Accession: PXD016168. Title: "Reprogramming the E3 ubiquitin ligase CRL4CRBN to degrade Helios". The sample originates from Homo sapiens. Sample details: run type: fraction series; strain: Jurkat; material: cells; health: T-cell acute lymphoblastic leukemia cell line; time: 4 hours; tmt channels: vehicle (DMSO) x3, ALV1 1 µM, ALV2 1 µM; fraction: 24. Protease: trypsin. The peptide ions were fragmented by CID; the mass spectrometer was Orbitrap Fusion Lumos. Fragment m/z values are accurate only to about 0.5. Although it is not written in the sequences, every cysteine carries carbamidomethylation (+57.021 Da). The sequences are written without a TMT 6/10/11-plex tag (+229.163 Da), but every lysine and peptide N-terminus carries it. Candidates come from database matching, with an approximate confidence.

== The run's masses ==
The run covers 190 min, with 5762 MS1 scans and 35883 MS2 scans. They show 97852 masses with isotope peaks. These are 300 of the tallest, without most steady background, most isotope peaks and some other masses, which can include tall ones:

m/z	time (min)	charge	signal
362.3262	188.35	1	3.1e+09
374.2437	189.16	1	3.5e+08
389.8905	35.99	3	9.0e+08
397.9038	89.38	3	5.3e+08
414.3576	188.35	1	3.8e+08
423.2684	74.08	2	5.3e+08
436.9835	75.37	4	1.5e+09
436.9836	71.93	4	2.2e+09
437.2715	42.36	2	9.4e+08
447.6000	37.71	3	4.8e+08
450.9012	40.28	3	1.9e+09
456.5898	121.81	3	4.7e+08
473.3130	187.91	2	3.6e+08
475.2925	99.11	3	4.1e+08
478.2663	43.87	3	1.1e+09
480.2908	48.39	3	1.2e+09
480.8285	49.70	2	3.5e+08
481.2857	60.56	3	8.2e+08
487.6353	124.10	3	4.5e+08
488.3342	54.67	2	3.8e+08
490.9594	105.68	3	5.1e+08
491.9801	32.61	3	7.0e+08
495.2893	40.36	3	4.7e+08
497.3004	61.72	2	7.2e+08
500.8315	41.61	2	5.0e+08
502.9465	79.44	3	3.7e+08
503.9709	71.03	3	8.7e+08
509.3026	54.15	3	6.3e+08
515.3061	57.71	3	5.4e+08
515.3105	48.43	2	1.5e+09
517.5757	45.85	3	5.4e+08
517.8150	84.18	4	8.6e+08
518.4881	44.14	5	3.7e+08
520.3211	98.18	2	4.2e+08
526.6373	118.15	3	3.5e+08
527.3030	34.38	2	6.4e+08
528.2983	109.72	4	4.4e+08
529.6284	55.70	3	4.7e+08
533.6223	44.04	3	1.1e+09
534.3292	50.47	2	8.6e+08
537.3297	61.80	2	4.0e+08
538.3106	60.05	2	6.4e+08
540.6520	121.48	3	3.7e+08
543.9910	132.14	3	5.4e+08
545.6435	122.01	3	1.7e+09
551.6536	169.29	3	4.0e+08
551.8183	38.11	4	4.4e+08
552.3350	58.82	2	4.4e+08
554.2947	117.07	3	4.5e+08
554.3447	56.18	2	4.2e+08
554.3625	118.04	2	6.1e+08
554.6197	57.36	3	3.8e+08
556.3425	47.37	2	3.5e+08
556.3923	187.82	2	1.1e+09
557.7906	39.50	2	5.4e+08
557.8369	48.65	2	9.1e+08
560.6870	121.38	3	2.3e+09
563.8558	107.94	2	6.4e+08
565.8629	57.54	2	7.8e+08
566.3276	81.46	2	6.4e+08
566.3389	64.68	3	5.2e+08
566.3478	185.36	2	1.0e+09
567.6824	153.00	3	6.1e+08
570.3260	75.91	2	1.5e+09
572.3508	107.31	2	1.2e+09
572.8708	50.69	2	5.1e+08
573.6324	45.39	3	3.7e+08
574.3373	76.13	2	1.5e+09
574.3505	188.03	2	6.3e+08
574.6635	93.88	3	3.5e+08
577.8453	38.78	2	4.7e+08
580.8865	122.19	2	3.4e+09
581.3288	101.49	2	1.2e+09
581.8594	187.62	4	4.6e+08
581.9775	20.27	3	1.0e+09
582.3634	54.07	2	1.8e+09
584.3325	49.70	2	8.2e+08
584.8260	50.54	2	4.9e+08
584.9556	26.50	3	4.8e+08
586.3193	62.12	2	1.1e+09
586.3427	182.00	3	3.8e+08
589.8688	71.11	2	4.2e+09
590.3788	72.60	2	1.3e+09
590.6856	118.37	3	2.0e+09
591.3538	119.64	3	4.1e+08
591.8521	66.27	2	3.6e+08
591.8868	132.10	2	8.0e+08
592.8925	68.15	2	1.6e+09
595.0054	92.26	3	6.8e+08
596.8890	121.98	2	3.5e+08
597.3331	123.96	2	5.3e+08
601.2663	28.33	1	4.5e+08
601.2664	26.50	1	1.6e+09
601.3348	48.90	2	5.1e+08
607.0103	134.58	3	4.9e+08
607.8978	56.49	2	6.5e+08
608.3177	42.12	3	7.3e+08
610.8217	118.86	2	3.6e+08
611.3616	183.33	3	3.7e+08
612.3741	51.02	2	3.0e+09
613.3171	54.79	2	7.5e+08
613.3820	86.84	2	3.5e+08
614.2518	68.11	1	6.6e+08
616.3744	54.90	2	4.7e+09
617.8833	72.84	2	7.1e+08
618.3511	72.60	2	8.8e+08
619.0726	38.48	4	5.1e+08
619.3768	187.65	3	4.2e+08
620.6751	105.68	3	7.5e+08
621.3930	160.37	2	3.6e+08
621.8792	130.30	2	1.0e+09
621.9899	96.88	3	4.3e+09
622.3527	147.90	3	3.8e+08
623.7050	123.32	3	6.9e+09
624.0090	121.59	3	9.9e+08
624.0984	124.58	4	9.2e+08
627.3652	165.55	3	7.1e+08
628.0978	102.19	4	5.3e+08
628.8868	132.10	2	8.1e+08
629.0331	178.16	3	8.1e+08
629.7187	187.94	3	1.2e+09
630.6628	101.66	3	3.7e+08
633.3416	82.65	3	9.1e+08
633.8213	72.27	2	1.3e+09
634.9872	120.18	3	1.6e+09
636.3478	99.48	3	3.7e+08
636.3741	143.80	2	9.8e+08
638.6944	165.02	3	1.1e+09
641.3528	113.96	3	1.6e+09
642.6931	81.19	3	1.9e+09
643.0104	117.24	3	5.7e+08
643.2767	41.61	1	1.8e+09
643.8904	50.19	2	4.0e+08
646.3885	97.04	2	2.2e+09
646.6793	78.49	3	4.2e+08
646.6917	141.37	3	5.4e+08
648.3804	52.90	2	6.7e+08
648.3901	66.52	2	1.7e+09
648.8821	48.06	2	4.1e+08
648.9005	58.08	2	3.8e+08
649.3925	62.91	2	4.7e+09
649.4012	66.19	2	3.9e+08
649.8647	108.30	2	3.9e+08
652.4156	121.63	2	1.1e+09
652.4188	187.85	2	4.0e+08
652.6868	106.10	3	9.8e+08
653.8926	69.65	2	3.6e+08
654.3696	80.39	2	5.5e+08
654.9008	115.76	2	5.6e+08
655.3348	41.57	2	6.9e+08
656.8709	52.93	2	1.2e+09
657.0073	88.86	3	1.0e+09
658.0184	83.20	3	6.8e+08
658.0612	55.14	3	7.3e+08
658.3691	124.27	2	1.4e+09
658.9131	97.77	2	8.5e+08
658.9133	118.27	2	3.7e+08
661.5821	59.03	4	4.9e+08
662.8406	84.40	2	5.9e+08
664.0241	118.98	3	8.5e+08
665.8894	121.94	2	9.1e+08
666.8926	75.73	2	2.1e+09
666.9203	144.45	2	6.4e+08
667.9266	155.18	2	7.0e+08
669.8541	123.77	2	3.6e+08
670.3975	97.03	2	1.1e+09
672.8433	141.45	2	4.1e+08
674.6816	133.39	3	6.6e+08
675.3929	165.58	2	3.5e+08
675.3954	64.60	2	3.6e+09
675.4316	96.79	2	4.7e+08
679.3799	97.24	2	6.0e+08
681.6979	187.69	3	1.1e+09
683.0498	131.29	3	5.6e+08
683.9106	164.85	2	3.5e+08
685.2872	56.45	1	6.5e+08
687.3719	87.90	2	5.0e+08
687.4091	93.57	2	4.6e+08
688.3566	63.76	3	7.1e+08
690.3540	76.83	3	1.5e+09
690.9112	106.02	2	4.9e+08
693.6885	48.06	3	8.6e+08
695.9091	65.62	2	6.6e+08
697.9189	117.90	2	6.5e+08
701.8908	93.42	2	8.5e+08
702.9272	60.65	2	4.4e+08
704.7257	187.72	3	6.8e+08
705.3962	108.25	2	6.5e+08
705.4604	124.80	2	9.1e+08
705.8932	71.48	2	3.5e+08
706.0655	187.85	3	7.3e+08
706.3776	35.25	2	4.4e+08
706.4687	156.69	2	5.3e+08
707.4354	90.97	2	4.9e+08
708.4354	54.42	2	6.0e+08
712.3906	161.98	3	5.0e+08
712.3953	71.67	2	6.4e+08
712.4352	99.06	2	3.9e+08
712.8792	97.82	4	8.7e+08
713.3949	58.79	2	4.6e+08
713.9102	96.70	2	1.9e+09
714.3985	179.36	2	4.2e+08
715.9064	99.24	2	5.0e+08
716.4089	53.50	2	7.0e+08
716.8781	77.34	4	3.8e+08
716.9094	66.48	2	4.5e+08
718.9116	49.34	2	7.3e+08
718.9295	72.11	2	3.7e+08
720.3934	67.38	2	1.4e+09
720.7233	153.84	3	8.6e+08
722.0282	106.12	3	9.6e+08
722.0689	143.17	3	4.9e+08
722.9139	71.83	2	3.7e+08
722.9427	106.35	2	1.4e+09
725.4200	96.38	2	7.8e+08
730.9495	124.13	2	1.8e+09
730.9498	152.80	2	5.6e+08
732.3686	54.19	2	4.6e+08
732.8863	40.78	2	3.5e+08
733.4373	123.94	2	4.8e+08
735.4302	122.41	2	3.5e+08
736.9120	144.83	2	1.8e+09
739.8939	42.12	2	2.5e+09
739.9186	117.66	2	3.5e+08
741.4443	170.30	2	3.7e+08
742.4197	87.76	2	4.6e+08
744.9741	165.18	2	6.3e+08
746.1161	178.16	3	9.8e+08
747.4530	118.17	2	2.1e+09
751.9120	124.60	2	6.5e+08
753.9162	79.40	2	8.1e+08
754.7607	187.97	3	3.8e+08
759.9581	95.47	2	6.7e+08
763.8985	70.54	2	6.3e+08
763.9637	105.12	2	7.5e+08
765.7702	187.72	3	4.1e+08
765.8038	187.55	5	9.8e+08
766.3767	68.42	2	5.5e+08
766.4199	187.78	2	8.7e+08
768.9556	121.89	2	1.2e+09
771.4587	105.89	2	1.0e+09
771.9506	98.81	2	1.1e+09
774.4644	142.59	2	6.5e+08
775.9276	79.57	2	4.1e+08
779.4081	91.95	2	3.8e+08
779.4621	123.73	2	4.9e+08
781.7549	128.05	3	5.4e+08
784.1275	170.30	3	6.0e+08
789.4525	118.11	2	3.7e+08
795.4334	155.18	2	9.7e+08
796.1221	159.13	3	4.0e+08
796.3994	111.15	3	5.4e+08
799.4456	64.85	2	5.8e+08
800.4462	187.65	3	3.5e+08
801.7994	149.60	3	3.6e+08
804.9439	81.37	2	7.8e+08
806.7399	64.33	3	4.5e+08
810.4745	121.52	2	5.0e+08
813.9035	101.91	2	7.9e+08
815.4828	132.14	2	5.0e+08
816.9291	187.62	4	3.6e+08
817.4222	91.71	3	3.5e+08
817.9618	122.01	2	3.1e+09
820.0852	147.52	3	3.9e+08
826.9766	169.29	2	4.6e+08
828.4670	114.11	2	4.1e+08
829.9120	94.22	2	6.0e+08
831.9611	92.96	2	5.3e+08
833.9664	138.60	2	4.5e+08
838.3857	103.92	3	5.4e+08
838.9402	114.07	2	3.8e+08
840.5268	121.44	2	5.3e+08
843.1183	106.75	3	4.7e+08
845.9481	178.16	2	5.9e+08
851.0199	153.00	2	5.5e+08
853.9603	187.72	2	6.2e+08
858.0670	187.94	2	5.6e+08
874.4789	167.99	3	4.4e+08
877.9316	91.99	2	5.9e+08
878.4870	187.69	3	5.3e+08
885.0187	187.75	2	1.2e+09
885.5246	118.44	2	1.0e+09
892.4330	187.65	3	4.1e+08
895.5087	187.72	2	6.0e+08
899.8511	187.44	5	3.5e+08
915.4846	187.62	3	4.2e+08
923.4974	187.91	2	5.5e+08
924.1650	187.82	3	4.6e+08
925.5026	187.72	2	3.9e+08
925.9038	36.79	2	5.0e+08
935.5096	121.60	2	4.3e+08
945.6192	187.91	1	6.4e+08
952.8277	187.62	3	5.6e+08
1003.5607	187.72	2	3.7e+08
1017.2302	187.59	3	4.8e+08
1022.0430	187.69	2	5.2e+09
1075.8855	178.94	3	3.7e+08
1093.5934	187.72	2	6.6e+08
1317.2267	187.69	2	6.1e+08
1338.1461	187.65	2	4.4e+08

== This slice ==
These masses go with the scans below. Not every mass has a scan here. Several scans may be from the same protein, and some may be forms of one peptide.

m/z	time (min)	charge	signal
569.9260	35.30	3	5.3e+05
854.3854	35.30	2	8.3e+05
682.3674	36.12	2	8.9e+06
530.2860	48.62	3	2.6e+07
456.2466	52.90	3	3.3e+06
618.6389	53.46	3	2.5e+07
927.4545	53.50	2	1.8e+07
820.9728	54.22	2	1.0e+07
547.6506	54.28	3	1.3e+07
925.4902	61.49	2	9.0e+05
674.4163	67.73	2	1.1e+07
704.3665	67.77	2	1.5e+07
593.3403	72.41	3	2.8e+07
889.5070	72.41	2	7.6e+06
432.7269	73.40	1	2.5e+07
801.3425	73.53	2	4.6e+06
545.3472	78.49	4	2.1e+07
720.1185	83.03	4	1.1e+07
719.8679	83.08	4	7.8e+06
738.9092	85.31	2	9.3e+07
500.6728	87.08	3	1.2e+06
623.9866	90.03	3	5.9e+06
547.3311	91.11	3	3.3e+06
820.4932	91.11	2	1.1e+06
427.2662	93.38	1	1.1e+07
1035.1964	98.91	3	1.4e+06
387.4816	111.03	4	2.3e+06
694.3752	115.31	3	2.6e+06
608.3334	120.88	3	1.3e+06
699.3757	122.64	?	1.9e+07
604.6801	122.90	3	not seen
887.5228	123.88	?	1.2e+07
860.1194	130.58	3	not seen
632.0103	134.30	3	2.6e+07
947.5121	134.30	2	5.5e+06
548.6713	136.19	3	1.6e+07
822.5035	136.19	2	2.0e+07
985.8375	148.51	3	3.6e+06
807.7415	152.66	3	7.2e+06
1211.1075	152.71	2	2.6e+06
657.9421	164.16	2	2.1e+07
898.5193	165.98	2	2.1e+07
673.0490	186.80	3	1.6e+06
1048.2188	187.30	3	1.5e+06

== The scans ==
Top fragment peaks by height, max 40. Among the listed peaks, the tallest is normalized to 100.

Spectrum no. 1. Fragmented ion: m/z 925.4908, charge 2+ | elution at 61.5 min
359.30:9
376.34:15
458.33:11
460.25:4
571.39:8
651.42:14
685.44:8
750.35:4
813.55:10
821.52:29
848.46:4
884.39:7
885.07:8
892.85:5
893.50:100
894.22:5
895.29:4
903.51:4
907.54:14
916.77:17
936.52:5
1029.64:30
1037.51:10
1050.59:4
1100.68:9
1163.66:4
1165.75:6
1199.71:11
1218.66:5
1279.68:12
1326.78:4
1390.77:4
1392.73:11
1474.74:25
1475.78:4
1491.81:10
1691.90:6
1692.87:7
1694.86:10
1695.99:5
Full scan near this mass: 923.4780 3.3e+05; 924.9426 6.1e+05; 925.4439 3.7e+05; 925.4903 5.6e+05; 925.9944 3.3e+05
Peak identities: 359.30 (b1), 376.34 (y1), 458.33 (b2), 571.39 (b3), 651.42 (y3), 685.44 (b4), 750.35 (y4), 813.55 (b5), 821.52 (y5), 916.77 (parent-H2O 2+), 936.52 (y6), 1029.64 (b7), 1037.51 (y7), 1100.68 (b8), 1165.75 (y8), 1199.71 (b9), 1279.68 (y9), 1392.73 (y10), 1474.74 (b11), 1475.78 (b11 M+1), 1491.81 (y11)
Leading candidate: EVLNQTDAVCDK
Confidence: 99%

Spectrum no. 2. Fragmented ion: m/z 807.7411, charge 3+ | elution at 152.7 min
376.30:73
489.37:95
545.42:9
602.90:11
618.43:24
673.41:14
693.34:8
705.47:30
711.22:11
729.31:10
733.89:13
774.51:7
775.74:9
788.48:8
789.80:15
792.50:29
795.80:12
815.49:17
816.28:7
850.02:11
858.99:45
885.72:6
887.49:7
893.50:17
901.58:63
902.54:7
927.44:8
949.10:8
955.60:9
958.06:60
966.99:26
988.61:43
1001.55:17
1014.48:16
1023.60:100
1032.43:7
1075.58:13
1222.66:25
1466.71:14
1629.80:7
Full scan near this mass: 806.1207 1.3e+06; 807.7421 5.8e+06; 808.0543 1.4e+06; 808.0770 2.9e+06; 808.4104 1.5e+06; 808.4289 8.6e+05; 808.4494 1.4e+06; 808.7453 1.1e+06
Peak identities: 376.30 (y1), 489.37 (y2), 545.42 (b3), 602.90 (b9-H2O 2+), 618.43 (y3), 673.41 (b4), 705.47 (y4), 733.89 (b11 2+), 774.51 (y5-H2O), 788.48 (b5), 792.50 (y5), 815.49 (b12 2+), 850.02 (b13-H2O 2+), 858.99 (b13 2+), 893.50 (b14-H2O 2+), 901.58 (b6), 955.60 (y6), 958.06 (b15-H2O 2+), 966.99 (b15 2+), 988.61 (y15 2+ or b7), 1014.48 (b16-H2O 2+), 1023.60 (b16 2+), 1032.43 (y16 2+), 1075.58 (b8), 1222.66 (b9), 1466.71 (b11), 1629.80 (b12)
Leading candidate: ESVQDLSSFDEYSSELK
Confidence: 99%

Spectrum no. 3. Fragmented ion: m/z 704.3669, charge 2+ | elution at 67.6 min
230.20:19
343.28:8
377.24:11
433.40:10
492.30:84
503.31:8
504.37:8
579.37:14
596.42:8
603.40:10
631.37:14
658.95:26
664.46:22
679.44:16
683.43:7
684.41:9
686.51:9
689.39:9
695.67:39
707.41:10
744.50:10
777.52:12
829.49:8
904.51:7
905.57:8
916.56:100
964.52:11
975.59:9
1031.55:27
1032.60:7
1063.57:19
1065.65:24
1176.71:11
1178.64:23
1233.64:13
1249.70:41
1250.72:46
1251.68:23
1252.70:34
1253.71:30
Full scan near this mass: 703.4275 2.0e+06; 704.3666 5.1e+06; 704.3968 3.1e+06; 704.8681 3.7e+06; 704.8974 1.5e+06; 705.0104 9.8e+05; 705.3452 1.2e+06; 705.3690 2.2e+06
Peak identities: 377.24 (b1), 492.30 (b2), 579.37 (b3), 679.44 (a4), 683.43 (y6-H2O), 684.41 (y6-NH3), 689.39 (b4-H2O), 695.67 (parent-H2O 2+), 707.41 (b4), 829.49 (y7), 916.56 (y8), 964.52 (b6), 1031.55 (y9), 1032.60 (y9 M+1), 1063.57 (b7), 1176.71 (b8), 1233.64 (b9)
Leading candidate: FDSQPCVLGR
Confidence: 99%

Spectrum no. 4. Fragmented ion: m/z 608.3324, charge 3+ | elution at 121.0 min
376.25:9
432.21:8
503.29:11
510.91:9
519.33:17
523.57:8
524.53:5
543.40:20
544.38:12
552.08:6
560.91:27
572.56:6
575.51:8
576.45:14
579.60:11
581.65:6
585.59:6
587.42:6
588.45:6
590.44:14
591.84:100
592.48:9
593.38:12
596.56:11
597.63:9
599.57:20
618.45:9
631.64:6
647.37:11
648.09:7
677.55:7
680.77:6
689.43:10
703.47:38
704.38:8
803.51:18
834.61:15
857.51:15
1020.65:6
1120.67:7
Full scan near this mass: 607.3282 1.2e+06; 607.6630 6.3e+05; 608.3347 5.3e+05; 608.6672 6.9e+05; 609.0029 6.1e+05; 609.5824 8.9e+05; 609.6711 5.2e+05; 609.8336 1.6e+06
Peak identities: 503.29 (y13 3+ or y9-H2O 2+), 510.91 (b7 2+), 519.33 (y4), 543.40 (b3), 560.91 (y10 2+), 618.45 (y5), 689.43 (y6), 703.47 (b4), 704.38 (b4 M+1), 803.51 (y7), 834.61 (b13 2+), 857.51 (b6), 1020.65 (b7), 1120.67 (y10)
Leading candidate: SIICPGYNAVLHIH
Confidence: 99%

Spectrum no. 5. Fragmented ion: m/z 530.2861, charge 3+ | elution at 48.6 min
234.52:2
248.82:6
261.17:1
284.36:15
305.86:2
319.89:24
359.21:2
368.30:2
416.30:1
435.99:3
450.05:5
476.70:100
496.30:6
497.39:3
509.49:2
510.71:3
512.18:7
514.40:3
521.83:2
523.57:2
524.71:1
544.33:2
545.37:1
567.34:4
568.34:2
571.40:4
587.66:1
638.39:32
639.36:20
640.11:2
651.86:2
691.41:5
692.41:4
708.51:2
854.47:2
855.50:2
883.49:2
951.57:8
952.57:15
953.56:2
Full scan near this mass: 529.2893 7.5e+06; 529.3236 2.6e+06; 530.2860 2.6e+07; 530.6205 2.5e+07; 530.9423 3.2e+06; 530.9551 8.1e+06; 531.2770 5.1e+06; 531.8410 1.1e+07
Peak identities: 248.82 (b2 2+), 284.36 (b3 2+), 319.89 (b4 2+), 450.05 (b6 2+), 476.70 (y7 2+), 496.30 (b2), 497.39 (b2 M+1), 514.40 (b7-H2O 2+), 544.33 (y4), 567.34 (b3), 568.34 (b3 M+1), 638.39 (b4), 691.41 (y5), 854.47 (y6), 951.57 (y7)
Leading candidate: EHAAPYFQQLR
Confidence: 99%

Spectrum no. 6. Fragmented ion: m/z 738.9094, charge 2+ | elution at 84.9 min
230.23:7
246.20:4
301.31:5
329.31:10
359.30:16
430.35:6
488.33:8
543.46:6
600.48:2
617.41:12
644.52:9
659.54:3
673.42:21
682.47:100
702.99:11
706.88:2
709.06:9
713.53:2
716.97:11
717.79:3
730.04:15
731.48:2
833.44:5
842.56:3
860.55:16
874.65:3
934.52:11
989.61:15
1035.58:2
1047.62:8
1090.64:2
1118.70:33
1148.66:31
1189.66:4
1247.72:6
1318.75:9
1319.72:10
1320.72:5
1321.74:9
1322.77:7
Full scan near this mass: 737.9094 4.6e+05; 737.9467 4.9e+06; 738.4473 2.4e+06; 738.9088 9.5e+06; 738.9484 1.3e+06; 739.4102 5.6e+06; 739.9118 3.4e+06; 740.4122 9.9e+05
Peak identities: 301.31 (a1), 329.31 (b1), 359.30 (y3), 430.35 (b2), 488.33 (y4), 543.46 (b3), 600.48 (y5-NH3), 617.41 (y5), 644.52 (b4), 673.42 (b10 2+), 713.53 (b5-H2O), 730.04 (parent-H2O 2+), 731.48 (b5), 833.44 (y7), 842.56 (b6-H2O), 860.55 (b6), 934.52 (y8), 989.61 (b7), 1047.62 (y9), 1090.64 (a8), 1118.70 (b8), 1148.66 (y10), 1189.66 (b9)
Leading candidate: VTLTSEEEARL
Confidence: 99%

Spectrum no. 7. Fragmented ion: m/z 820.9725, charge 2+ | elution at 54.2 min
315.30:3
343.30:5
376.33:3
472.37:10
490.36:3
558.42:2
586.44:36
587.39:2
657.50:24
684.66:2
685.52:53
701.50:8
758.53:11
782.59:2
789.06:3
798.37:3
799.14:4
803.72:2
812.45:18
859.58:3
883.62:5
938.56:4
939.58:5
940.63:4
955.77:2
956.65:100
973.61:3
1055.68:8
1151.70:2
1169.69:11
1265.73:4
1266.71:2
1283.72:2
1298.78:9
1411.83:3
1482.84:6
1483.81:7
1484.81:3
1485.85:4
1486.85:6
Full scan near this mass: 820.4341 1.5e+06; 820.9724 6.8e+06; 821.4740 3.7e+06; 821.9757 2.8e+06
Peak identities: 315.30 (a1), 343.30 (b1), 376.33 (y1), 472.37 (b2), 490.36 (y2), 558.42 (a3), 586.44 (b3), 657.50 (a4), 685.52 (b4), 701.50 (y4), 758.53 (y5), 782.59 (b5), 859.58 (y6), 883.62 (b6), 938.56 (y7-H2O), 939.58 (y7-NH3), 940.63 (b7), 956.65 (y7), 1055.68 (y8), 1169.69 (y9), 1265.73 (b10), 1266.71 (b10 M+1), 1298.78 (y10)
Leading candidate: IENVPTGPNNK
Confidence: 99%

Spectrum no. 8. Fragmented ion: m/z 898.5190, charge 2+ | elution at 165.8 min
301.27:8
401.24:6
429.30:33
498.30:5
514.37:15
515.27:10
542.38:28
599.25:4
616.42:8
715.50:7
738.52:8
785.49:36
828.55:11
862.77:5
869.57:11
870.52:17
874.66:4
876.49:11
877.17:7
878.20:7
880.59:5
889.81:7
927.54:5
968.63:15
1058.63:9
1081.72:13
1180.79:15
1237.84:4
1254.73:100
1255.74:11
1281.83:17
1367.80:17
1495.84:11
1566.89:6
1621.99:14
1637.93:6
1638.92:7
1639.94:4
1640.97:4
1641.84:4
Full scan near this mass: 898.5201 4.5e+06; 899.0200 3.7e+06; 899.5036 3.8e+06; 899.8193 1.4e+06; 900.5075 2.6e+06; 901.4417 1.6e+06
Peak identities: 301.27 (b1), 429.30 (b2), 498.30 (y4-NH3), 514.37 (a3), 515.27 (y4), 542.38 (b3), 599.25 (y5-NH3), 616.42 (y5), 715.50 (y6), 738.52 (b5), 828.55 (y7), 869.57 (b6), 927.54 (y8), 968.63 (b7), 1058.63 (y9), 1081.72 (b8), 1180.79 (b9), 1237.84 (y11-NH3), 1254.73 (y11), 1255.74 (y11 M+1), 1281.83 (b10), 1367.80 (y12), 1495.84 (y13), 1621.99 (b13)
Leading candidate: AQLPVMVIVTPQDR
Confidence: 99%

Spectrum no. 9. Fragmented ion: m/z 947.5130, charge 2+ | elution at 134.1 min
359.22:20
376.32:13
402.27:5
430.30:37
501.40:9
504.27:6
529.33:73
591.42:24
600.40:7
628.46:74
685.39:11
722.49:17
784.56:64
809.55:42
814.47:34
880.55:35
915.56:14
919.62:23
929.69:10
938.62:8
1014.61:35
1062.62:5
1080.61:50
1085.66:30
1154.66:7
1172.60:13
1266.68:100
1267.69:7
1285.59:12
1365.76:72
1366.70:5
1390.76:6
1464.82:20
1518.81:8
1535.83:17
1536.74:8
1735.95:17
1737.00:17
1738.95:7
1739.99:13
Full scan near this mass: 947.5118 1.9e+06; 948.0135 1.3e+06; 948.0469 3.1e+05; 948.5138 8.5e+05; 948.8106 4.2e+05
Peak identities: 359.22 (b1), 376.32 (y1), 402.27 (a2), 430.30 (b2), 501.40 (a3), 504.27 (y2), 529.33 (b3), 591.42 (y3), 600.40 (a4), 628.46 (b4), 722.49 (y4), 809.55 (y5), 814.47 (b5), 880.55 (y6), 915.56 (a6), 938.62 (parent-H2O 2+), 1014.61 (b7), 1062.62 (y8-H2O), 1080.61 (y8), 1085.66 (b8), 1154.66 (b9-H2O), 1172.60 (b9), 1266.68 (y9), 1267.69 (y9 M+1), 1285.59 (b10-H2O), 1365.76 (y10), 1366.70 (y10 M+1), 1390.76 (b11), 1464.82 (y11), 1518.81 (b12), 1535.83 (y12), 1536.74 (y12 M+1)
Leading candidate: EAVVWEAASMSQK
Confidence: 99%

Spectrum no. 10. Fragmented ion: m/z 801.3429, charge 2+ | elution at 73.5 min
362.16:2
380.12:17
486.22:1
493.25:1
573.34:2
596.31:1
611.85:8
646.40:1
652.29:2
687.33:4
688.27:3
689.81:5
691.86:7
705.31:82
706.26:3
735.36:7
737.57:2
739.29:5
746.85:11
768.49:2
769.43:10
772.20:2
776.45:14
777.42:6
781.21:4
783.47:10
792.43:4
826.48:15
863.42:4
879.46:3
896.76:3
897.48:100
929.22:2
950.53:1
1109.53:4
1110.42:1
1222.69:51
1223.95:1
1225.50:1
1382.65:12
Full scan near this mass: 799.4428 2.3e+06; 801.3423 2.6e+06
Peak identities: 362.16 (y3-H2O), 380.12 (y3), 493.25 (y4), 687.33 (y6-H2O), 705.31 (y6), 706.26 (y6 M+1), 739.29 (b4), 776.45 (y7), 777.42 (y7 M+1), 792.43 (parent-H2O 2+), 826.48 (b5), 863.42 (y8), 879.46 (b6-H2O), 897.48 (b6), 1109.53 (b8), 1222.69 (b9), 1382.65 (b10)
Leading candidate: FDCSSAPDICSN
Confidence: 99%

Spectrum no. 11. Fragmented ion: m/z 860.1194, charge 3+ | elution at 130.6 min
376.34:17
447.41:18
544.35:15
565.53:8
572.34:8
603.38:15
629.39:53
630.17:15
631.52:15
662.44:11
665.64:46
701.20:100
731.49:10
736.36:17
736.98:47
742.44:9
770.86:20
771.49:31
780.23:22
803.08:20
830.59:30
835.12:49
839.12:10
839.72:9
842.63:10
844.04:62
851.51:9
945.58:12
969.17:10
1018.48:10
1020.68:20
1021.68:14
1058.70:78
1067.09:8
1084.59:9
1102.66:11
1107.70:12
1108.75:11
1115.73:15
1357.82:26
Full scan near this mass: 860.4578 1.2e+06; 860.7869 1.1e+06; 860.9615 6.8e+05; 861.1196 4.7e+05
Peak identities: 376.34 (y1), 447.41 (y2), 565.53 (b10 2+), 631.52 (y4), 665.64 (b12 2+), 701.20 (b13 2+), 736.36 (b14 2+), 742.44 (y5-H2O), 770.86 (b15-H2O 2+), 780.23 (b15 2+), 1020.68 (y7), 1021.68 (y7 M+1), 1107.70 (y8), 1108.75 (y8 M+1)
Leading candidate: AQGEAASADVEAAASYPEALAK
Confidence: 90%

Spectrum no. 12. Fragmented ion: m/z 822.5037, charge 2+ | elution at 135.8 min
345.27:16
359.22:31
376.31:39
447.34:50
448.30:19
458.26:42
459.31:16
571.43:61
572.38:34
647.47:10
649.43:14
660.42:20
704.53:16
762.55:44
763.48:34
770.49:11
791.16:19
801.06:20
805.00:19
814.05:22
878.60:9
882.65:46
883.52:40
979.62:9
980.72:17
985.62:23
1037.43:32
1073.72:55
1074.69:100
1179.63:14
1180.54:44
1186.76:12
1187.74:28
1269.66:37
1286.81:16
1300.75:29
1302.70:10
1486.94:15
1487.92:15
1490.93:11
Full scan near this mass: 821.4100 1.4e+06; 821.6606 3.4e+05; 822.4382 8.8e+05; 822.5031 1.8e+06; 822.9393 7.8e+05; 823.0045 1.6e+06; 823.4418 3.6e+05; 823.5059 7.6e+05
Peak identities: 359.22 (b1), 376.31 (y1), 447.34 (y2), 448.30 (y2 M+1), 458.26 (b2), 459.31 (b2 M+1), 571.43 (b3), 649.43 (y4), 762.55 (y5), 882.65 (b6), 1073.72 (y8), 1179.63 (b9-H2O), 1186.76 (y9)
Leading candidate: EVLPVDITTAK
Confidence: 99%

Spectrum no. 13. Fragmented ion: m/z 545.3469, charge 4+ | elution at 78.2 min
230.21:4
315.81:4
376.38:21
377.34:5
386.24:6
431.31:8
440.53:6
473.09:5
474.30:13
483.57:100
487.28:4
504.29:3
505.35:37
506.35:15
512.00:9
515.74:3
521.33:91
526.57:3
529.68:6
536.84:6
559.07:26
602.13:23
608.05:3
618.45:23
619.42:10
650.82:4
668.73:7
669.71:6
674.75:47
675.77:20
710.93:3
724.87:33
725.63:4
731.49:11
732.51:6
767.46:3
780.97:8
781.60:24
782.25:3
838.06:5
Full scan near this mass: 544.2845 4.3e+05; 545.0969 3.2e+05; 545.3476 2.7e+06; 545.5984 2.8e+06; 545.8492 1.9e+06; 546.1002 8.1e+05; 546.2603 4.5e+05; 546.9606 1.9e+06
Peak identities: 376.38 (y1), 377.34 (y1 M+1), 483.57 (b6 3+), 487.28 (y2-H2O), 505.35 (y2), 506.35 (y2 M+1), 521.33 (b7 3+ or b3 2+), 559.07 (b8 3+), 602.13 (b9 3+), 618.45 (y3), 619.42 (y3 M+1), 724.87 (b6 2+), 731.49 (y4), 732.51 (y4 M+1), 780.97 (b7 2+)
Leading candidate: KKPNYELLEK
Confidence: 99%

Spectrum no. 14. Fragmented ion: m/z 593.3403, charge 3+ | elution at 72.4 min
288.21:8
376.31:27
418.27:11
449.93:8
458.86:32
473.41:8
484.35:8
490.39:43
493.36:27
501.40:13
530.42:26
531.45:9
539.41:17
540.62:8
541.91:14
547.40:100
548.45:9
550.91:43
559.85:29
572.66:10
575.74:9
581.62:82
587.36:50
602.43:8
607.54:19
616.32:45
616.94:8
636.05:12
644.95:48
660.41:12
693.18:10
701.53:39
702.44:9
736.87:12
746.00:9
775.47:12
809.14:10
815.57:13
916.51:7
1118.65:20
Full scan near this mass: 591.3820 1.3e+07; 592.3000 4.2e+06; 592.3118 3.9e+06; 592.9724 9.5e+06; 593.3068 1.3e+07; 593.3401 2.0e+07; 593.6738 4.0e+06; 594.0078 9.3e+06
Peak identities: 376.31 (y1), 449.93 (b7-H2O 2+), 458.86 (b7 2+), 484.35 (b3-NH3), 490.39 (y2), 493.36 (b8-H2O 2+), 501.40 (b3), 530.42 (y3-NH3 or y8-H2O 2+), 539.41 (y8 2+), 547.40 (y3), 548.45 (y3 M+1), 550.91 (b9-H2O 2+), 559.85 (b9 2+), 587.36 (parent-H2O 3+), 602.43 (b4), 607.54 (b10-H2O 2+), 616.32 (b10 2+), 636.05 (b11-H2O 2+), 644.95 (b11 2+), 660.41 (y4), 693.18 (b12-H2O 2+), 701.53 (b5), 702.44 (b5 M+1), 775.47 (y5), 815.57 (b6), 916.51 (b7), 1118.65 (b9)
Leading candidate: ATVTVNTSDLGNK
Confidence: 99%

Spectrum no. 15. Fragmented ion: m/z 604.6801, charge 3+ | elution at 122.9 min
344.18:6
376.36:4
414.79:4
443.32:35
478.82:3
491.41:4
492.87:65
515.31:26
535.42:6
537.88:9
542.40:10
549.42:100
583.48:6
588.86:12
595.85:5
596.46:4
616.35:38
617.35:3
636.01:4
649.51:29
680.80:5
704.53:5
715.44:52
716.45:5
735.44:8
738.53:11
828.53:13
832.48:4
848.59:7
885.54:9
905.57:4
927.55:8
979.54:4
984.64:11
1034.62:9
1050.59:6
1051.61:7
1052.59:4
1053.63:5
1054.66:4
Compared with scan 8, the neutral mass is about 16.00 Da heavier. Shared peaks include scan 8's b3, b5, y4, y5, y6, y7 and y8. Moved by the same mass: that scan's b6 to 885.54, b7 to 984.64.
Peak identities: 414.79 (y7 2+), 443.32 (b6 2+), 492.87 (b7 2+), 515.31 (y4), 537.88 (y9 2+), 542.40 (b3), 549.42 (b8 2+), 616.35 (y5), 617.35 (y5 M+1), 636.01 (y11 2+), 649.51 (b10 2+), 715.44 (y6), 716.45 (y6 M+1), 738.53 (b5), 828.53 (y7), 885.54 (b6), 927.55 (y8), 984.64 (b7)
Leading candidate: AQLPVM[Oxidation]VIVTPQDR
Confidence: 99%

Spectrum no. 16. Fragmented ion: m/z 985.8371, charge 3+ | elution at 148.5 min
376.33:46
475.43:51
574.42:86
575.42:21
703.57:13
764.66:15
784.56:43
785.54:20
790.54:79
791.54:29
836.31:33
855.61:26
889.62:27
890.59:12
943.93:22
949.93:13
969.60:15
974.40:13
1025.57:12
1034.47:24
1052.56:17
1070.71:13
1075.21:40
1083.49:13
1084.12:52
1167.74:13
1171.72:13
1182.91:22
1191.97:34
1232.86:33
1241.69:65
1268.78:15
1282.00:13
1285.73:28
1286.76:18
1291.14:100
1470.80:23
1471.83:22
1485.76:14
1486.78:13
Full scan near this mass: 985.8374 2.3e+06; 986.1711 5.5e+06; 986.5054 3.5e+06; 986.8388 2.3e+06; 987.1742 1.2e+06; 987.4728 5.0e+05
Peak identities: 376.33 (y1), 475.43 (y2), 574.42 (y3 or b3), 703.57 (y4), 764.66 (b13 2+), 784.56 (b5), 785.54 (b5 M+1), 790.54 (y5), 791.54 (y5 M+1), 836.31 (y13 2+), 855.61 (b6), 889.62 (y6), 890.59 (y6 M+1), 969.60 (b7), 1034.47 (b17 2+), 1052.56 (y7 or b8-H2O), 1070.71 (b8), 1083.49 (b18 2+), 1167.74 (y8), 1171.72 (b9), 1191.97 (y20 2+ or b20 2+), 1268.78 (y9), 1285.73 (b10), 1286.76 (b10 M+1), 1470.80 (b12), 1471.83 (b12 M+1), 1485.76 (y11), 1486.78 (y11 M+1)
Leading candidate: CLAPIANTTNGQGCTDYVSEVVK
Confidence: 99%

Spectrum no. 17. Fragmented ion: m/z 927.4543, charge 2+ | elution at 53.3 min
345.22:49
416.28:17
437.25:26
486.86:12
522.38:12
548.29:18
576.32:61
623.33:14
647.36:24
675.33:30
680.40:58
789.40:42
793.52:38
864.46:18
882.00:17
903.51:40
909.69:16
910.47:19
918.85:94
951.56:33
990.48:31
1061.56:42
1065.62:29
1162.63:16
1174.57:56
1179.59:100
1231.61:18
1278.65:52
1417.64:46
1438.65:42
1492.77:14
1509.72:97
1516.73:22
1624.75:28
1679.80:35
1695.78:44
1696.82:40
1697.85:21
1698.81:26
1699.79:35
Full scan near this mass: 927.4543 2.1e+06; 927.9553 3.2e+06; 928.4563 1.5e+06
Peak identities: 345.22 (b1), 416.28 (b2), 437.25 (y3), 548.29 (a3 or y4-H2O), 576.32 (b3), 623.33 (y5), 647.36 (a4), 675.33 (b4), 680.40 (y6), 789.40 (b5), 793.52 (y7), 864.46 (y8), 903.51 (b6), 918.85 (parent-H2O 2+), 951.56 (y9), 990.48 (b7), 1061.56 (b8), 1065.62 (y10), 1162.63 (y11-NH3), 1174.57 (b9), 1179.59 (y11), 1231.61 (b10), 1278.65 (y12), 1417.64 (b12), 1438.65 (y13), 1492.77 (y14-NH3), 1509.72 (y14), 1516.73 (b13), 1679.80 (b14)
Leading candidate: DACVNNSALGGEVYR
Confidence: 99%

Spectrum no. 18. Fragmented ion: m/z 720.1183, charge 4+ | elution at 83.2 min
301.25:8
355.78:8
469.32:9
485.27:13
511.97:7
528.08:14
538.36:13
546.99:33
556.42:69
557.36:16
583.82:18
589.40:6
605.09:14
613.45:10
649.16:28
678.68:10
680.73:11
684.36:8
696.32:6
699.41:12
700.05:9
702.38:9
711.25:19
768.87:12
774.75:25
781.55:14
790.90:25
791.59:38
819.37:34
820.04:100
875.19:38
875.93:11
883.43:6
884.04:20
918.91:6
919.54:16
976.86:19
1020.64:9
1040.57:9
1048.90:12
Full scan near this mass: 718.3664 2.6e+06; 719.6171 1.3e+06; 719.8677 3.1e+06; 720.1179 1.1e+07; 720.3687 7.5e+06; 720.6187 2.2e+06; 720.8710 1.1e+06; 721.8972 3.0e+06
Peak identities: 301.25 (b1), 469.32 (b3), 538.36 (b4-H2O), 546.99 (y12 3+), 556.42 (b4), 557.36 (b4 M+1), 589.40 (y13 3+), 605.09 (y8 2+), 649.16 (b13 2+), 678.68 (y9 2+), 680.73 (y16 3+), 696.32 (y4-NH3), 699.41 (y17 3+), 774.75 (y20 3+), 781.55 (b7), 790.90 (y11 2+), 819.37 (y12 2+), 883.43 (y13 2+), 918.91 (y14 2+), 976.86 (y15 2+), 1040.57 (b10), 1048.90 (y17 2+)
Leading candidate: APASPGAGSDAQGPQFGWDHSLHK via the M+1 peak
Confidence: 98%

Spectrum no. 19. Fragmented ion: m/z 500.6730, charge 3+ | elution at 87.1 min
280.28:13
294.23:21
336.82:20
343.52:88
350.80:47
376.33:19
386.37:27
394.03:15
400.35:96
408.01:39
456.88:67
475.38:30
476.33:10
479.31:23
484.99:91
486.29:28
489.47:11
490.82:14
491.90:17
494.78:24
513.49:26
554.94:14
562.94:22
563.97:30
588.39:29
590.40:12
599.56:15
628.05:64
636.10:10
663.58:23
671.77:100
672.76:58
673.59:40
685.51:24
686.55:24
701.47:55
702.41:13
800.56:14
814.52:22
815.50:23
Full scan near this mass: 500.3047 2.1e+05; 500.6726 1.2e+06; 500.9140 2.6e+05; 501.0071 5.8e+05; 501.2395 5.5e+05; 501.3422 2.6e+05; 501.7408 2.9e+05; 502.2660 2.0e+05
Peak identities: 294.23 (b1 2+), 350.80 (b2 2+), 400.35 (b3 2+), 456.88 (b4 2+), 475.38 (y5), 476.33 (y5 M+1), 494.78 (parent-H2O 3+), 513.49 (b5 2+), 554.94 (b6-H2O 2+), 563.97 (b6 2+), 588.39 (y6), 599.56 (b7 2+), 628.05 (b8 2+), 663.58 (b9 2+), 701.47 (y7), 702.41 (y7 M+1), 800.56 (y8)
Leading candidate: KLVIITAGAR
Confidence: 99%

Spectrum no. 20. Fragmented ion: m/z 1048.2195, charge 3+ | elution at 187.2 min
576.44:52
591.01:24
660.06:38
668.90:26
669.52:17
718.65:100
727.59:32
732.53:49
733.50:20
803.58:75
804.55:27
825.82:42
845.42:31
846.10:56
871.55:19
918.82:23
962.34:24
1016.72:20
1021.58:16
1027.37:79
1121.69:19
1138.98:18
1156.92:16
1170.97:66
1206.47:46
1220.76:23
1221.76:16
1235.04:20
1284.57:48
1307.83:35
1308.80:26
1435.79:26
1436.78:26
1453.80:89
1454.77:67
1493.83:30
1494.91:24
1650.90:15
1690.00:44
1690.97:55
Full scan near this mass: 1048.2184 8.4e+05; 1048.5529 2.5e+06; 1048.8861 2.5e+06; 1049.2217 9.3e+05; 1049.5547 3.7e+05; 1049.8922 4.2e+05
Peak identities: 576.44 (y3), 591.01 (b9 2+), 668.90 (b11-H2O 2+), 727.59 (b12 2+), 732.53 (y5), 733.50 (y5 M+1), 803.58 (y6), 804.55 (y6 M+1), 825.82 (b14 2+), 845.42 (y14 2+), 871.55 (b6), 918.82 (b15 2+), 962.34 (b16 2+), 1016.72 (y8), 1170.97 (b20 2+), 1206.47 (b21 2+), 1220.76 (y10), 1221.76 (y10 M+1), 1235.04 (b22 2+), 1284.57 (b23 2+), 1307.83 (y11), 1308.80 (y11 M+1), 1435.79 (b12-H2O), 1436.78 (b12-H2O M+1), 1453.80 (b12), 1454.77 (b12 M+1), 1493.83 (y12), 1494.91 (y12 M+1), 1690.00 (y14), 1690.97 (y14 M+1)
Leading candidate: GWVLGEHGDSSVPVWSGM[Oxidation]NVAGVSLK
Confidence: 90%

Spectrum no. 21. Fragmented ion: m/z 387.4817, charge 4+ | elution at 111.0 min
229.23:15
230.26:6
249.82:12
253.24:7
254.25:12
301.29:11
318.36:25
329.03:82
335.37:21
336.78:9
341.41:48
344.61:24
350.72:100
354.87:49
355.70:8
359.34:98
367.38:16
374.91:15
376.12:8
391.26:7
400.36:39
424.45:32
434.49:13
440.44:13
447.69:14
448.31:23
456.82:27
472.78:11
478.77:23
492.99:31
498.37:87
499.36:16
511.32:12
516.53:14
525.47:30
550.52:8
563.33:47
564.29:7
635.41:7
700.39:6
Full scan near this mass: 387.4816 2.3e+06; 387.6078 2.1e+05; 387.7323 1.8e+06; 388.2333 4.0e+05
Peak identities: 229.23 (y2), 249.82 (y4 2+), 301.29 (b1), 318.36 (y5 2+), 329.03 (y8 3+), 350.72 (b4 2+ or b7 3+), 367.38 (y9 3+ or y3-H2O), 374.91 (y6 2+), 391.26 (b5-H2O 2+), 400.36 (b5 2+), 424.45 (y7 2+), 440.44 (b9 3+), 448.31 (b2), 456.82 (b6 2+), 492.99 (y8 2+), 498.37 (y4), 499.36 (y4 M+1), 516.53 (b7-H2O 2+), 525.47 (b7 2+), 550.52 (y9 2+), 563.33 (b3), 564.29 (b3 M+1), 635.41 (y5), 700.39 (b4)
Leading candidate: AFDHVLHLRPL
Confidence: 99%

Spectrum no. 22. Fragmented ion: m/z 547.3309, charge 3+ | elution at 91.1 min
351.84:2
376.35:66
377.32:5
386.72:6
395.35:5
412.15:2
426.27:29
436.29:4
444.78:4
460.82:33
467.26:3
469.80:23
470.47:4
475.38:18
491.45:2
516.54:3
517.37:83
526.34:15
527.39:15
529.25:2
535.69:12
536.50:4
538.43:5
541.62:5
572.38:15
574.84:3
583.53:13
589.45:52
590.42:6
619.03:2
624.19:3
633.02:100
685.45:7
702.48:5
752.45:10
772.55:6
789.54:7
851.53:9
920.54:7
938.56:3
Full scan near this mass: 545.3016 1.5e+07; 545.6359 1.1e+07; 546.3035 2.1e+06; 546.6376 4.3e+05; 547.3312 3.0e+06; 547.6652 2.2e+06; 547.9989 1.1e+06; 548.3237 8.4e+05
Peak identities: 351.84 (y4 2+), 376.35 (y1), 377.32 (y1 M+1), 395.35 (y5 2+), 426.27 (b6 2+), 444.78 (y6 2+), 460.82 (b7-H2O 2+), 469.80 (b7 2+), 475.38 (y2), 517.37 (b8-H2O 2+), 526.34 (b8 2+), 572.38 (y3-NH3), 583.53 (b9 2+), 589.45 (y3), 590.42 (y3 M+1), 633.02 (b10 2+), 685.45 (y4-NH3), 702.48 (y4), 752.45 (b5), 772.55 (y5-NH3), 789.54 (y5), 851.53 (b6), 920.54 (b7-H2O), 938.56 (b7)
Leading candidate: EPAPQVSLNVK
Confidence: 99%

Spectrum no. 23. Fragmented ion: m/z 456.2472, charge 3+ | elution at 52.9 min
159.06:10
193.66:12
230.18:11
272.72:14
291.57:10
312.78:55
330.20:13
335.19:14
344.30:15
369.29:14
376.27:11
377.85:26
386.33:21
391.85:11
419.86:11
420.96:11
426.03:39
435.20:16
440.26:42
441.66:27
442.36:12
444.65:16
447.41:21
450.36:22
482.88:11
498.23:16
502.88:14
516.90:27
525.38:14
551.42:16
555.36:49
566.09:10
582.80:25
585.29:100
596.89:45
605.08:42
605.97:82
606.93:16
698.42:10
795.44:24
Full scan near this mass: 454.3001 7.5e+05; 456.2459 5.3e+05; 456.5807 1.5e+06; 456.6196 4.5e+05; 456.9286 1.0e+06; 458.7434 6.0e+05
Peak identities: 159.06 (imm W), 193.66 (b1 2+), 335.19 (y2), 386.33 (b1), 391.85 (b4 2+), 435.20 (b5 2+), 450.36 (parent-H2O 3+), 498.23 (y3), 516.90 (b6 2+), 555.36 (b2-NH3), 585.29 (y4), 596.89 (b7 2+), 698.42 (y5), 795.44 (y6)
Leading candidate: RWPISYCR
Confidence: 99%

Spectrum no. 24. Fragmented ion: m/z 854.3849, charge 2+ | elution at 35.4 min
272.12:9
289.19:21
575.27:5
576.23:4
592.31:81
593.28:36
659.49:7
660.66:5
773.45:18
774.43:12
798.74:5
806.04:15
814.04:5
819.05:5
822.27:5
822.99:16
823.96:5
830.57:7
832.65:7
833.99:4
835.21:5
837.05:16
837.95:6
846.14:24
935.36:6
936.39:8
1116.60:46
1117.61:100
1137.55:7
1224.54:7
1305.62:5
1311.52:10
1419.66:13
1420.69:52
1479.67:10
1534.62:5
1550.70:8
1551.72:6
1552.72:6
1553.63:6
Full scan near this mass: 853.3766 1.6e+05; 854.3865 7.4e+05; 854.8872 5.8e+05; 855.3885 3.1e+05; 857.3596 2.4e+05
Peak identities: 272.12 (y2-NH3), 289.19 (y2), 575.27 (y5-NH3), 592.31 (y5), 593.28 (y5 M+1), 659.49 (b5), 773.45 (b6), 846.14 (parent-NH3 2+), 935.36 (y8), 1116.60 (b9), 1419.66 (b12)
Leading candidate: PASSSNPMDGMDNR
Confidence: 85%

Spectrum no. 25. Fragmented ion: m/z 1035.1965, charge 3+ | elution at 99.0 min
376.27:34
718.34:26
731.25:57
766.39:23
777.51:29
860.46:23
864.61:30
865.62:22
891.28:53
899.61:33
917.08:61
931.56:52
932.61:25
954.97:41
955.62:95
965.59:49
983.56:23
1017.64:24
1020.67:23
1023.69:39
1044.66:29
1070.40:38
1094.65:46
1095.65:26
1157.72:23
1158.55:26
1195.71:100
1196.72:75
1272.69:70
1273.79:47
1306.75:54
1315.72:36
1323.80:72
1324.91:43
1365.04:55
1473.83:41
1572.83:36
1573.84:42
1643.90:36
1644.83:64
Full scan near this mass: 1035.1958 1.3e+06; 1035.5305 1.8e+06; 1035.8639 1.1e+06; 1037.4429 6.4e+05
Peak identities: 376.27 (y1), 718.34 (b4), 766.39 (y12 2+), 777.51 (y5), 860.46 (b6), 864.61 (y6), 891.28 (b15 2+), 931.56 (b7), 932.61 (b7 M+1), 954.97 (b16 2+), 965.59 (y7), 1044.66 (b8), 1070.40 (b18 2+), 1094.65 (y8), 1095.65 (y8 M+1), 1157.72 (b9), 1158.55 (y20 2+), 1195.71 (y9), 1196.72 (y9 M+1), 1272.69 (b10), 1273.79 (b10 M+1), 1323.80 (y10), 1324.91 (y10 M+1), 1365.04 (b24 2+), 1572.83 (b13), 1573.84 (b13 M+1), 1643.90 (b14)
Leading candidate: CSLQAAAILDANDAHQTETSSSQVK
Confidence: 99%

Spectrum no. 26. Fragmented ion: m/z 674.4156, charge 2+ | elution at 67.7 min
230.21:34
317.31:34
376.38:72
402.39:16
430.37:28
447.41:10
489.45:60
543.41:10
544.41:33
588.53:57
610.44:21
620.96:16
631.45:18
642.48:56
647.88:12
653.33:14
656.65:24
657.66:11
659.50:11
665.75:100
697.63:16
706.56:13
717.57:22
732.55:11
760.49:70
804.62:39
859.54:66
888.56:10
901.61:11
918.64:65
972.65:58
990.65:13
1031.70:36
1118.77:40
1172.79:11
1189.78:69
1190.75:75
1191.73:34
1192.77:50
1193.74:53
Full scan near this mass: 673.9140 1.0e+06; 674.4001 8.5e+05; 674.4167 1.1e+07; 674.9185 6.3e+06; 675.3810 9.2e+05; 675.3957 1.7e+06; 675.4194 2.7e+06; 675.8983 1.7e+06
Peak identities: 317.31 (b1), 376.38 (y1), 402.39 (a2), 430.37 (b2), 489.45 (y2), 544.41 (b3), 588.53 (y3), 631.45 (b4), 665.75 (parent-H2O 2+), 717.57 (y4), 760.49 (b5), 804.62 (y5), 859.54 (b6), 901.61 (y6-NH3), 918.64 (y6), 972.65 (b7), 1031.70 (y7)
Leading candidate: SINSEVLK
Confidence: 99%

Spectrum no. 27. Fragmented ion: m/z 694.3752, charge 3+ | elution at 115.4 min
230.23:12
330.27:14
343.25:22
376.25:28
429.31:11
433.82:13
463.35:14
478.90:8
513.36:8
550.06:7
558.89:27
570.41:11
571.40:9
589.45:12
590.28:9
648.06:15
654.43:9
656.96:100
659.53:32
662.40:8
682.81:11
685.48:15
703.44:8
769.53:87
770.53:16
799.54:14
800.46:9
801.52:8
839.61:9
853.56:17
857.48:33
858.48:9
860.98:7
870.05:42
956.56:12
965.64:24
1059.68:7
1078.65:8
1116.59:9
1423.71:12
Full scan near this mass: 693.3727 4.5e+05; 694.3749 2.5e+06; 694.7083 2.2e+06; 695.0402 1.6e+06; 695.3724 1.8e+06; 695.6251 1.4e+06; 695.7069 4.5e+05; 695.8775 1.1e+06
Peak identities: 343.25 (b1), 376.25 (y1), 429.31 (y6 2+), 433.82 (b6 2+), 478.90 (y7 2+), 550.06 (y8-H2O 2+), 558.89 (y8 2+), 570.41 (y3), 648.06 (y10-H2O 2+), 654.43 (b4), 656.96 (y10 2+), 685.48 (y4), 769.53 (b5), 770.53 (b5 M+1), 800.46 (y5), 853.56 (b14 2+), 857.48 (y6), 858.48 (y6 M+1), 860.98 (y14-H2O 2+), 870.05 (y14 2+), 956.56 (y7), 965.64 (b7), 1116.59 (y8)
Leading candidate: LPTLDPVCVGDDGHK
Confidence: 99%

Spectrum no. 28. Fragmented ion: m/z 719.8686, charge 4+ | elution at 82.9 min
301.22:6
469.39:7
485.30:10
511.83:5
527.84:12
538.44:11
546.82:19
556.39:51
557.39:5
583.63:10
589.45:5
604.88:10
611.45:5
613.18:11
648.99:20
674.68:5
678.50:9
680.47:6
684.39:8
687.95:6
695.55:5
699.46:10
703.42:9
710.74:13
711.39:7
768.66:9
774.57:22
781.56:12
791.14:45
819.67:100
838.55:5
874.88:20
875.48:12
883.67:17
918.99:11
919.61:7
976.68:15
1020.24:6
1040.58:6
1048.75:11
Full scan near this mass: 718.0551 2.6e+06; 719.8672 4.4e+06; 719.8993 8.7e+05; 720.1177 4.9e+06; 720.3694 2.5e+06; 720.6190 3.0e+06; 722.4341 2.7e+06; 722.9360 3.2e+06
Peak identities: 301.22 (b1), 469.39 (b3), 538.44 (b4-H2O), 546.82 (y12 3+), 556.39 (b4), 557.39 (b4 M+1), 589.45 (y13 3+), 604.88 (y8 2+), 611.45 (b12-H2O 2+), 613.18 (y14 3+), 648.99 (b13 2+), 678.50 (y9 2+), 680.47 (y16 3+), 695.55 (y4-H2O), 699.46 (y17 3+), 710.74 (b6), 774.57 (y20 3+), 781.56 (b7), 791.14 (y11 2+), 819.67 (y12 2+), 838.55 (b8), 883.67 (y13 2+), 918.99 (y14 2+), 976.68 (y15 2+), 1020.24 (y16 2+), 1040.58 (b10), 1048.75 (y17 2+)
Leading candidate: APASPGAGSDAQGPQFGWDHSLHK
Confidence: 99%

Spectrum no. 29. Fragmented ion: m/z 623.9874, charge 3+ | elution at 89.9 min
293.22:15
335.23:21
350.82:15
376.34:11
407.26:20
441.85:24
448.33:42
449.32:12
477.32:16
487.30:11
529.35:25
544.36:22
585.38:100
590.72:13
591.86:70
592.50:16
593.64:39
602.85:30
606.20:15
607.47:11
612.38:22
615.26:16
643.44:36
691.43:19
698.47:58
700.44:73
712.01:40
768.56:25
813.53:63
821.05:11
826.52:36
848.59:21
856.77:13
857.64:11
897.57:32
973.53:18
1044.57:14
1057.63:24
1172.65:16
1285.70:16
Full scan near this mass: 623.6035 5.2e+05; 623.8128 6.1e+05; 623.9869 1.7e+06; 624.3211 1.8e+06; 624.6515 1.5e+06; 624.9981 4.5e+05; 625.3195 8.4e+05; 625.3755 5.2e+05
Peak identities: 293.22 (y4 2+), 335.23 (y2), 350.82 (b5 2+), 448.33 (y3), 487.30 (b7 2+), 529.35 (y8 2+), 544.36 (b3), 585.38 (y4), 643.44 (b4 or b10 2+), 698.47 (y5), 700.44 (b5), 712.01 (b11 2+), 768.56 (b12 2+), 813.53 (b6), 826.52 (y6), 848.59 (b13 2+), 897.57 (y7), 973.53 (b7), 1044.57 (b8), 1057.63 (y8), 1172.65 (b9), 1285.70 (b10)
Leading candidate: PGCVGLCAQLHLCR
Confidence: 99%

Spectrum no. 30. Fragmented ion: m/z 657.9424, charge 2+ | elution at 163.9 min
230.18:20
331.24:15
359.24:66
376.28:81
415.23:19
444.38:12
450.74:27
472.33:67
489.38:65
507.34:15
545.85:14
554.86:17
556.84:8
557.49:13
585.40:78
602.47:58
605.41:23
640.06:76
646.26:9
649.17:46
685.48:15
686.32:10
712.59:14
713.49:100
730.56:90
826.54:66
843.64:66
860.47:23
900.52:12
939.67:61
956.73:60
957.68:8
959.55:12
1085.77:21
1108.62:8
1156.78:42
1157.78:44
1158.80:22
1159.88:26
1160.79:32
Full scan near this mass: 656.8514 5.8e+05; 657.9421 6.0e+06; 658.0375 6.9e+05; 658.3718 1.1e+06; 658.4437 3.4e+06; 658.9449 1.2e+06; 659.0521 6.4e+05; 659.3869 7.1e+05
Peak identities: 331.24 (a1), 359.24 (b1), 376.28 (y1), 444.38 (a2), 472.33 (b2), 489.38 (y2), 557.49 (a3), 585.40 (b3), 602.47 (y3), 649.17 (parent-H2O 2+), 685.48 (a4), 713.49 (b4), 730.56 (y4), 826.54 (b5), 843.64 (y5), 939.67 (b6), 956.73 (y6), 957.68 (y6 M+1)
Leading candidate: ELIQLIK
Confidence: 35%
Lower-ranked matches: EILQIIK 35%; EILQLLK 20%

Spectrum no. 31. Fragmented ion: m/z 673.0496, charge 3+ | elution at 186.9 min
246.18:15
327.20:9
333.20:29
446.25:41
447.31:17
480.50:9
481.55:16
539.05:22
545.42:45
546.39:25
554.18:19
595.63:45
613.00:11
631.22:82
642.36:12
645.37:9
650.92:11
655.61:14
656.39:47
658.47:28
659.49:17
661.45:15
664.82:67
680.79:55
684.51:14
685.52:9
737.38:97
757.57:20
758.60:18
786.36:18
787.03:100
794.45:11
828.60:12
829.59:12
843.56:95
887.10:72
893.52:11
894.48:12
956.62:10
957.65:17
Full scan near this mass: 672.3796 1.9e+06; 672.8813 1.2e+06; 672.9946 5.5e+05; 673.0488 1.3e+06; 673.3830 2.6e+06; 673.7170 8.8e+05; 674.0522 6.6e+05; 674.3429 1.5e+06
Peak identities: 246.18 (y2), 333.20 (y3), 446.25 (y4), 539.05 (b9 2+), 545.42 (y5), 595.63 (b10 2+), 631.22 (b11 2+), 658.47 (y6), 680.79 (b12 2+), 737.38 (b13 2+), 757.57 (y7), 786.36 (b14 2+), 828.60 (y8)
Leading candidate: M[Oxidation]IGGASQADLAVLVISAR
Confidence: 90%

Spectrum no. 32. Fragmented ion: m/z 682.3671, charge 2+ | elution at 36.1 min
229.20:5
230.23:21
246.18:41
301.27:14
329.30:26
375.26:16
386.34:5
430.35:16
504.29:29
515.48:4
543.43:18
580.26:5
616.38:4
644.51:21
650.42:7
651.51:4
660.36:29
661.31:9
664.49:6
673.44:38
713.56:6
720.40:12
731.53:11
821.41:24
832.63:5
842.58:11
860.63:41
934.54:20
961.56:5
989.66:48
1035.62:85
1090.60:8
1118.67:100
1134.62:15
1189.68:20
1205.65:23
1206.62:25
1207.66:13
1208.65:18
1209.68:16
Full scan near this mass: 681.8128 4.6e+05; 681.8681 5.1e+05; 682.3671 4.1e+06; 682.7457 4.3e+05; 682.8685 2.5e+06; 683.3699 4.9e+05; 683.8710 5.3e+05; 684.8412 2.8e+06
Against scan 6, this peptide measures about 113.08 Da lighter. The peaks in common include scan 6's b2, b3, b4, b5, b6, b7, b8 and b9. Shifted by that mass: that scan's y3 to 246.18 (y2 here), y4 to 375.26 (y3 here), y5 to 504.29 (y4 here), y7 to 720.40 (y6 here), y8 to 821.41 (y7 here).
Peak identities: 229.20 (y2-NH3), 246.18 (y2), 301.27 (a1), 329.30 (b1), 375.26 (y3), 430.35 (b2), 504.29 (y4), 515.48 (a3), 543.43 (b3), 644.51 (b4), 673.44 (parent-H2O 2+), 713.56 (b5-H2O), 720.40 (y6), 731.53 (b5), 821.41 (y7), 832.63 (a6), 842.58 (b6-H2O), 860.63 (b6), 934.54 (y8), 961.56 (a7), 989.66 (b7), 1035.62 (y9), 1090.60 (a8), 1118.67 (b8), 1189.68 (b9)
Leading candidate: VTLTSEEEAR
Confidence: 99%

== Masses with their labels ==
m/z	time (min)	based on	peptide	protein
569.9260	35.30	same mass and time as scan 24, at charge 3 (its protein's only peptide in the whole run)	PASSSNPMDGMDNR	FBXO42 (rests on one peptide)
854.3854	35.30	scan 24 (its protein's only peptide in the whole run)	PASSSNPMDGMDNR	FBXO42 (rests on one peptide)
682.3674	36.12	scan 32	VTLTSEEEAR	LDHA
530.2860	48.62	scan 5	EHAAPYFQQLR	EP400
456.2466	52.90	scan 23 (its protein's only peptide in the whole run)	RWPISYCR	SCCPDH (rests on one peptide)
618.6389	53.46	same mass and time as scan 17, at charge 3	DACVNNSALGGEVYR	SPDL1
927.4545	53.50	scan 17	DACVNNSALGGEVYR	SPDL1
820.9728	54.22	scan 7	IENVPTGPNNK	PPIH (or a close relative)
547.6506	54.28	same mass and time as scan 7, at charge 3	IENVPTGPNNK	PPIH (or a close relative)
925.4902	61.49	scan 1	EVLNQTDAVCDK	SETX
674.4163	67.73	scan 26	SINSEVLK	SETX
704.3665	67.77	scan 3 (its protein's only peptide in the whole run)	FDSQPCVLGR	BTN2A1 (rests on one peptide)
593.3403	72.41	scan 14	ATVTVNTSDLGNK	ITPR1
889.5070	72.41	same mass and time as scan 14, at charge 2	ATVTVNTSDLGNK	ITPR1
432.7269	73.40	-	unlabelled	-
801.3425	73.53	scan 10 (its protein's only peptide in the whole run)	FDCSSAPDICSN	DNAJC10 (rests on one peptide)
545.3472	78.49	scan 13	KKPNYELLEK	CCNL1
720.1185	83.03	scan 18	APASPGAGSDAQGPQFGWDHSLHK via the M+1 peak	DCAF12
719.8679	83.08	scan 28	APASPGAGSDAQGPQFGWDHSLHK	DCAF12
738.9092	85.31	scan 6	VTLTSEEEARL	LDHA
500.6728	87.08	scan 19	KLVIITAGAR	LDHA
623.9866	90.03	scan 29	PGCVGLCAQLHLCR	PARP12
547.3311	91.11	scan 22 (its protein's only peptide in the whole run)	EPAPQVSLNVK	RAD54L2 (rests on one peptide)
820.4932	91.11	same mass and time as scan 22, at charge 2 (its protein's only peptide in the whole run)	EPAPQVSLNVK	RAD54L2 (rests on one peptide)
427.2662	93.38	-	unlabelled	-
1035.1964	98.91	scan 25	CSLQAAAILDANDAHQTETSSSQVK	SRP68
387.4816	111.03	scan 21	AFDHVLHLRPL	NOL6
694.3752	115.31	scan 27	LPTLDPVCVGDDGHK	DCAF12
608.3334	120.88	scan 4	SIICPGYNAVLHIH	GSPT1 (or a close relative)
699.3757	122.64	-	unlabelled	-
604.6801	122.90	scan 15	AQLPVM[Oxidation]VIVTPQDR	NOL6
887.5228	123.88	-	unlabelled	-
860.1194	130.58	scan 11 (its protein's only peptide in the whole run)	AQGEAASADVEAAASYPEALAK	TIGD1 (rests on one peptide)
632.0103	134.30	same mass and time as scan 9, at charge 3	EAVVWEAASMSQK	NOL6
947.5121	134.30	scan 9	EAVVWEAASMSQK	NOL6
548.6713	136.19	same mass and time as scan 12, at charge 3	EVLPVDITTAK	SPDL1
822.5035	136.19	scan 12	EVLPVDITTAK	SPDL1
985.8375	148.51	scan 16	CLAPIANTTNGQGCTDYVSEVVK	SETX
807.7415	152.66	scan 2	ESVQDLSSFDEYSSELK	ATP6V1H
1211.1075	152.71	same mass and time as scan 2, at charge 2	ESVQDLSSFDEYSSELK	ATP6V1H
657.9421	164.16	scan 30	ELIQLIK (I or L uncertain)	SRP68 (or a close relative)
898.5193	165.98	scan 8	AQLPVMVIVTPQDR	NOL6
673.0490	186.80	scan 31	M[Oxidation]IGGASQADLAVLVISAR	GSPT1 (or a close relative)
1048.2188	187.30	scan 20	GWVLGEHGDSSVPVWSGM[Oxidation]NVAGVSLK	LDHA

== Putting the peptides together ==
- Scans 1, 16 and 26: 3 peptides of Probable helicase senataxin (SETX, Q7Z333). These scans cover residues 442-453, 1110-1132 and 2051-2058 of its 2677 residues.
- Scans 4 and 31: 2 peptides of Eukaryotic peptide chain release factor GTP-binding subunit ERF3A (GSPT1, P15170). These scans cover residues 169-186 and 404-417 of its 499 residues. Each could also come from a close relative.
- Scans 6, 19, 20 and 32: 4 peptides of L-lactate dehydrogenase A chain (LDHA, P00338). These scans cover residues 90-99, 187-212 and 306-316 of its 332 residues.
- Scans 8, 9, 15 and 21: 3 peptides of Nucleolar protein 6 (NOL6, Q9H6R4). These scans cover residues 469-479, 599-611 and 942-955 of its 1146 residues.
- Scans 12 and 17: 2 peptides of Protein Spindly (SPDL1, Q96EA4). These scans cover residues 454-479 of its 605 residues.
- Scans 18, 27 and 28: 2 peptides of DDB1- and CUL4-associated factor 12 (DCAF12, Q5T6F0). These scans cover residues 12-35 and 170-184 of its 453 residues.
- Scans 25 and 30: 2 peptides of Signal recognition particle subunit SRP68 (SRP68, Q9UHB9). These scans cover residues 61-67 and 525-549 of its 627 residues. 1 of the peptides could also come from a close relative.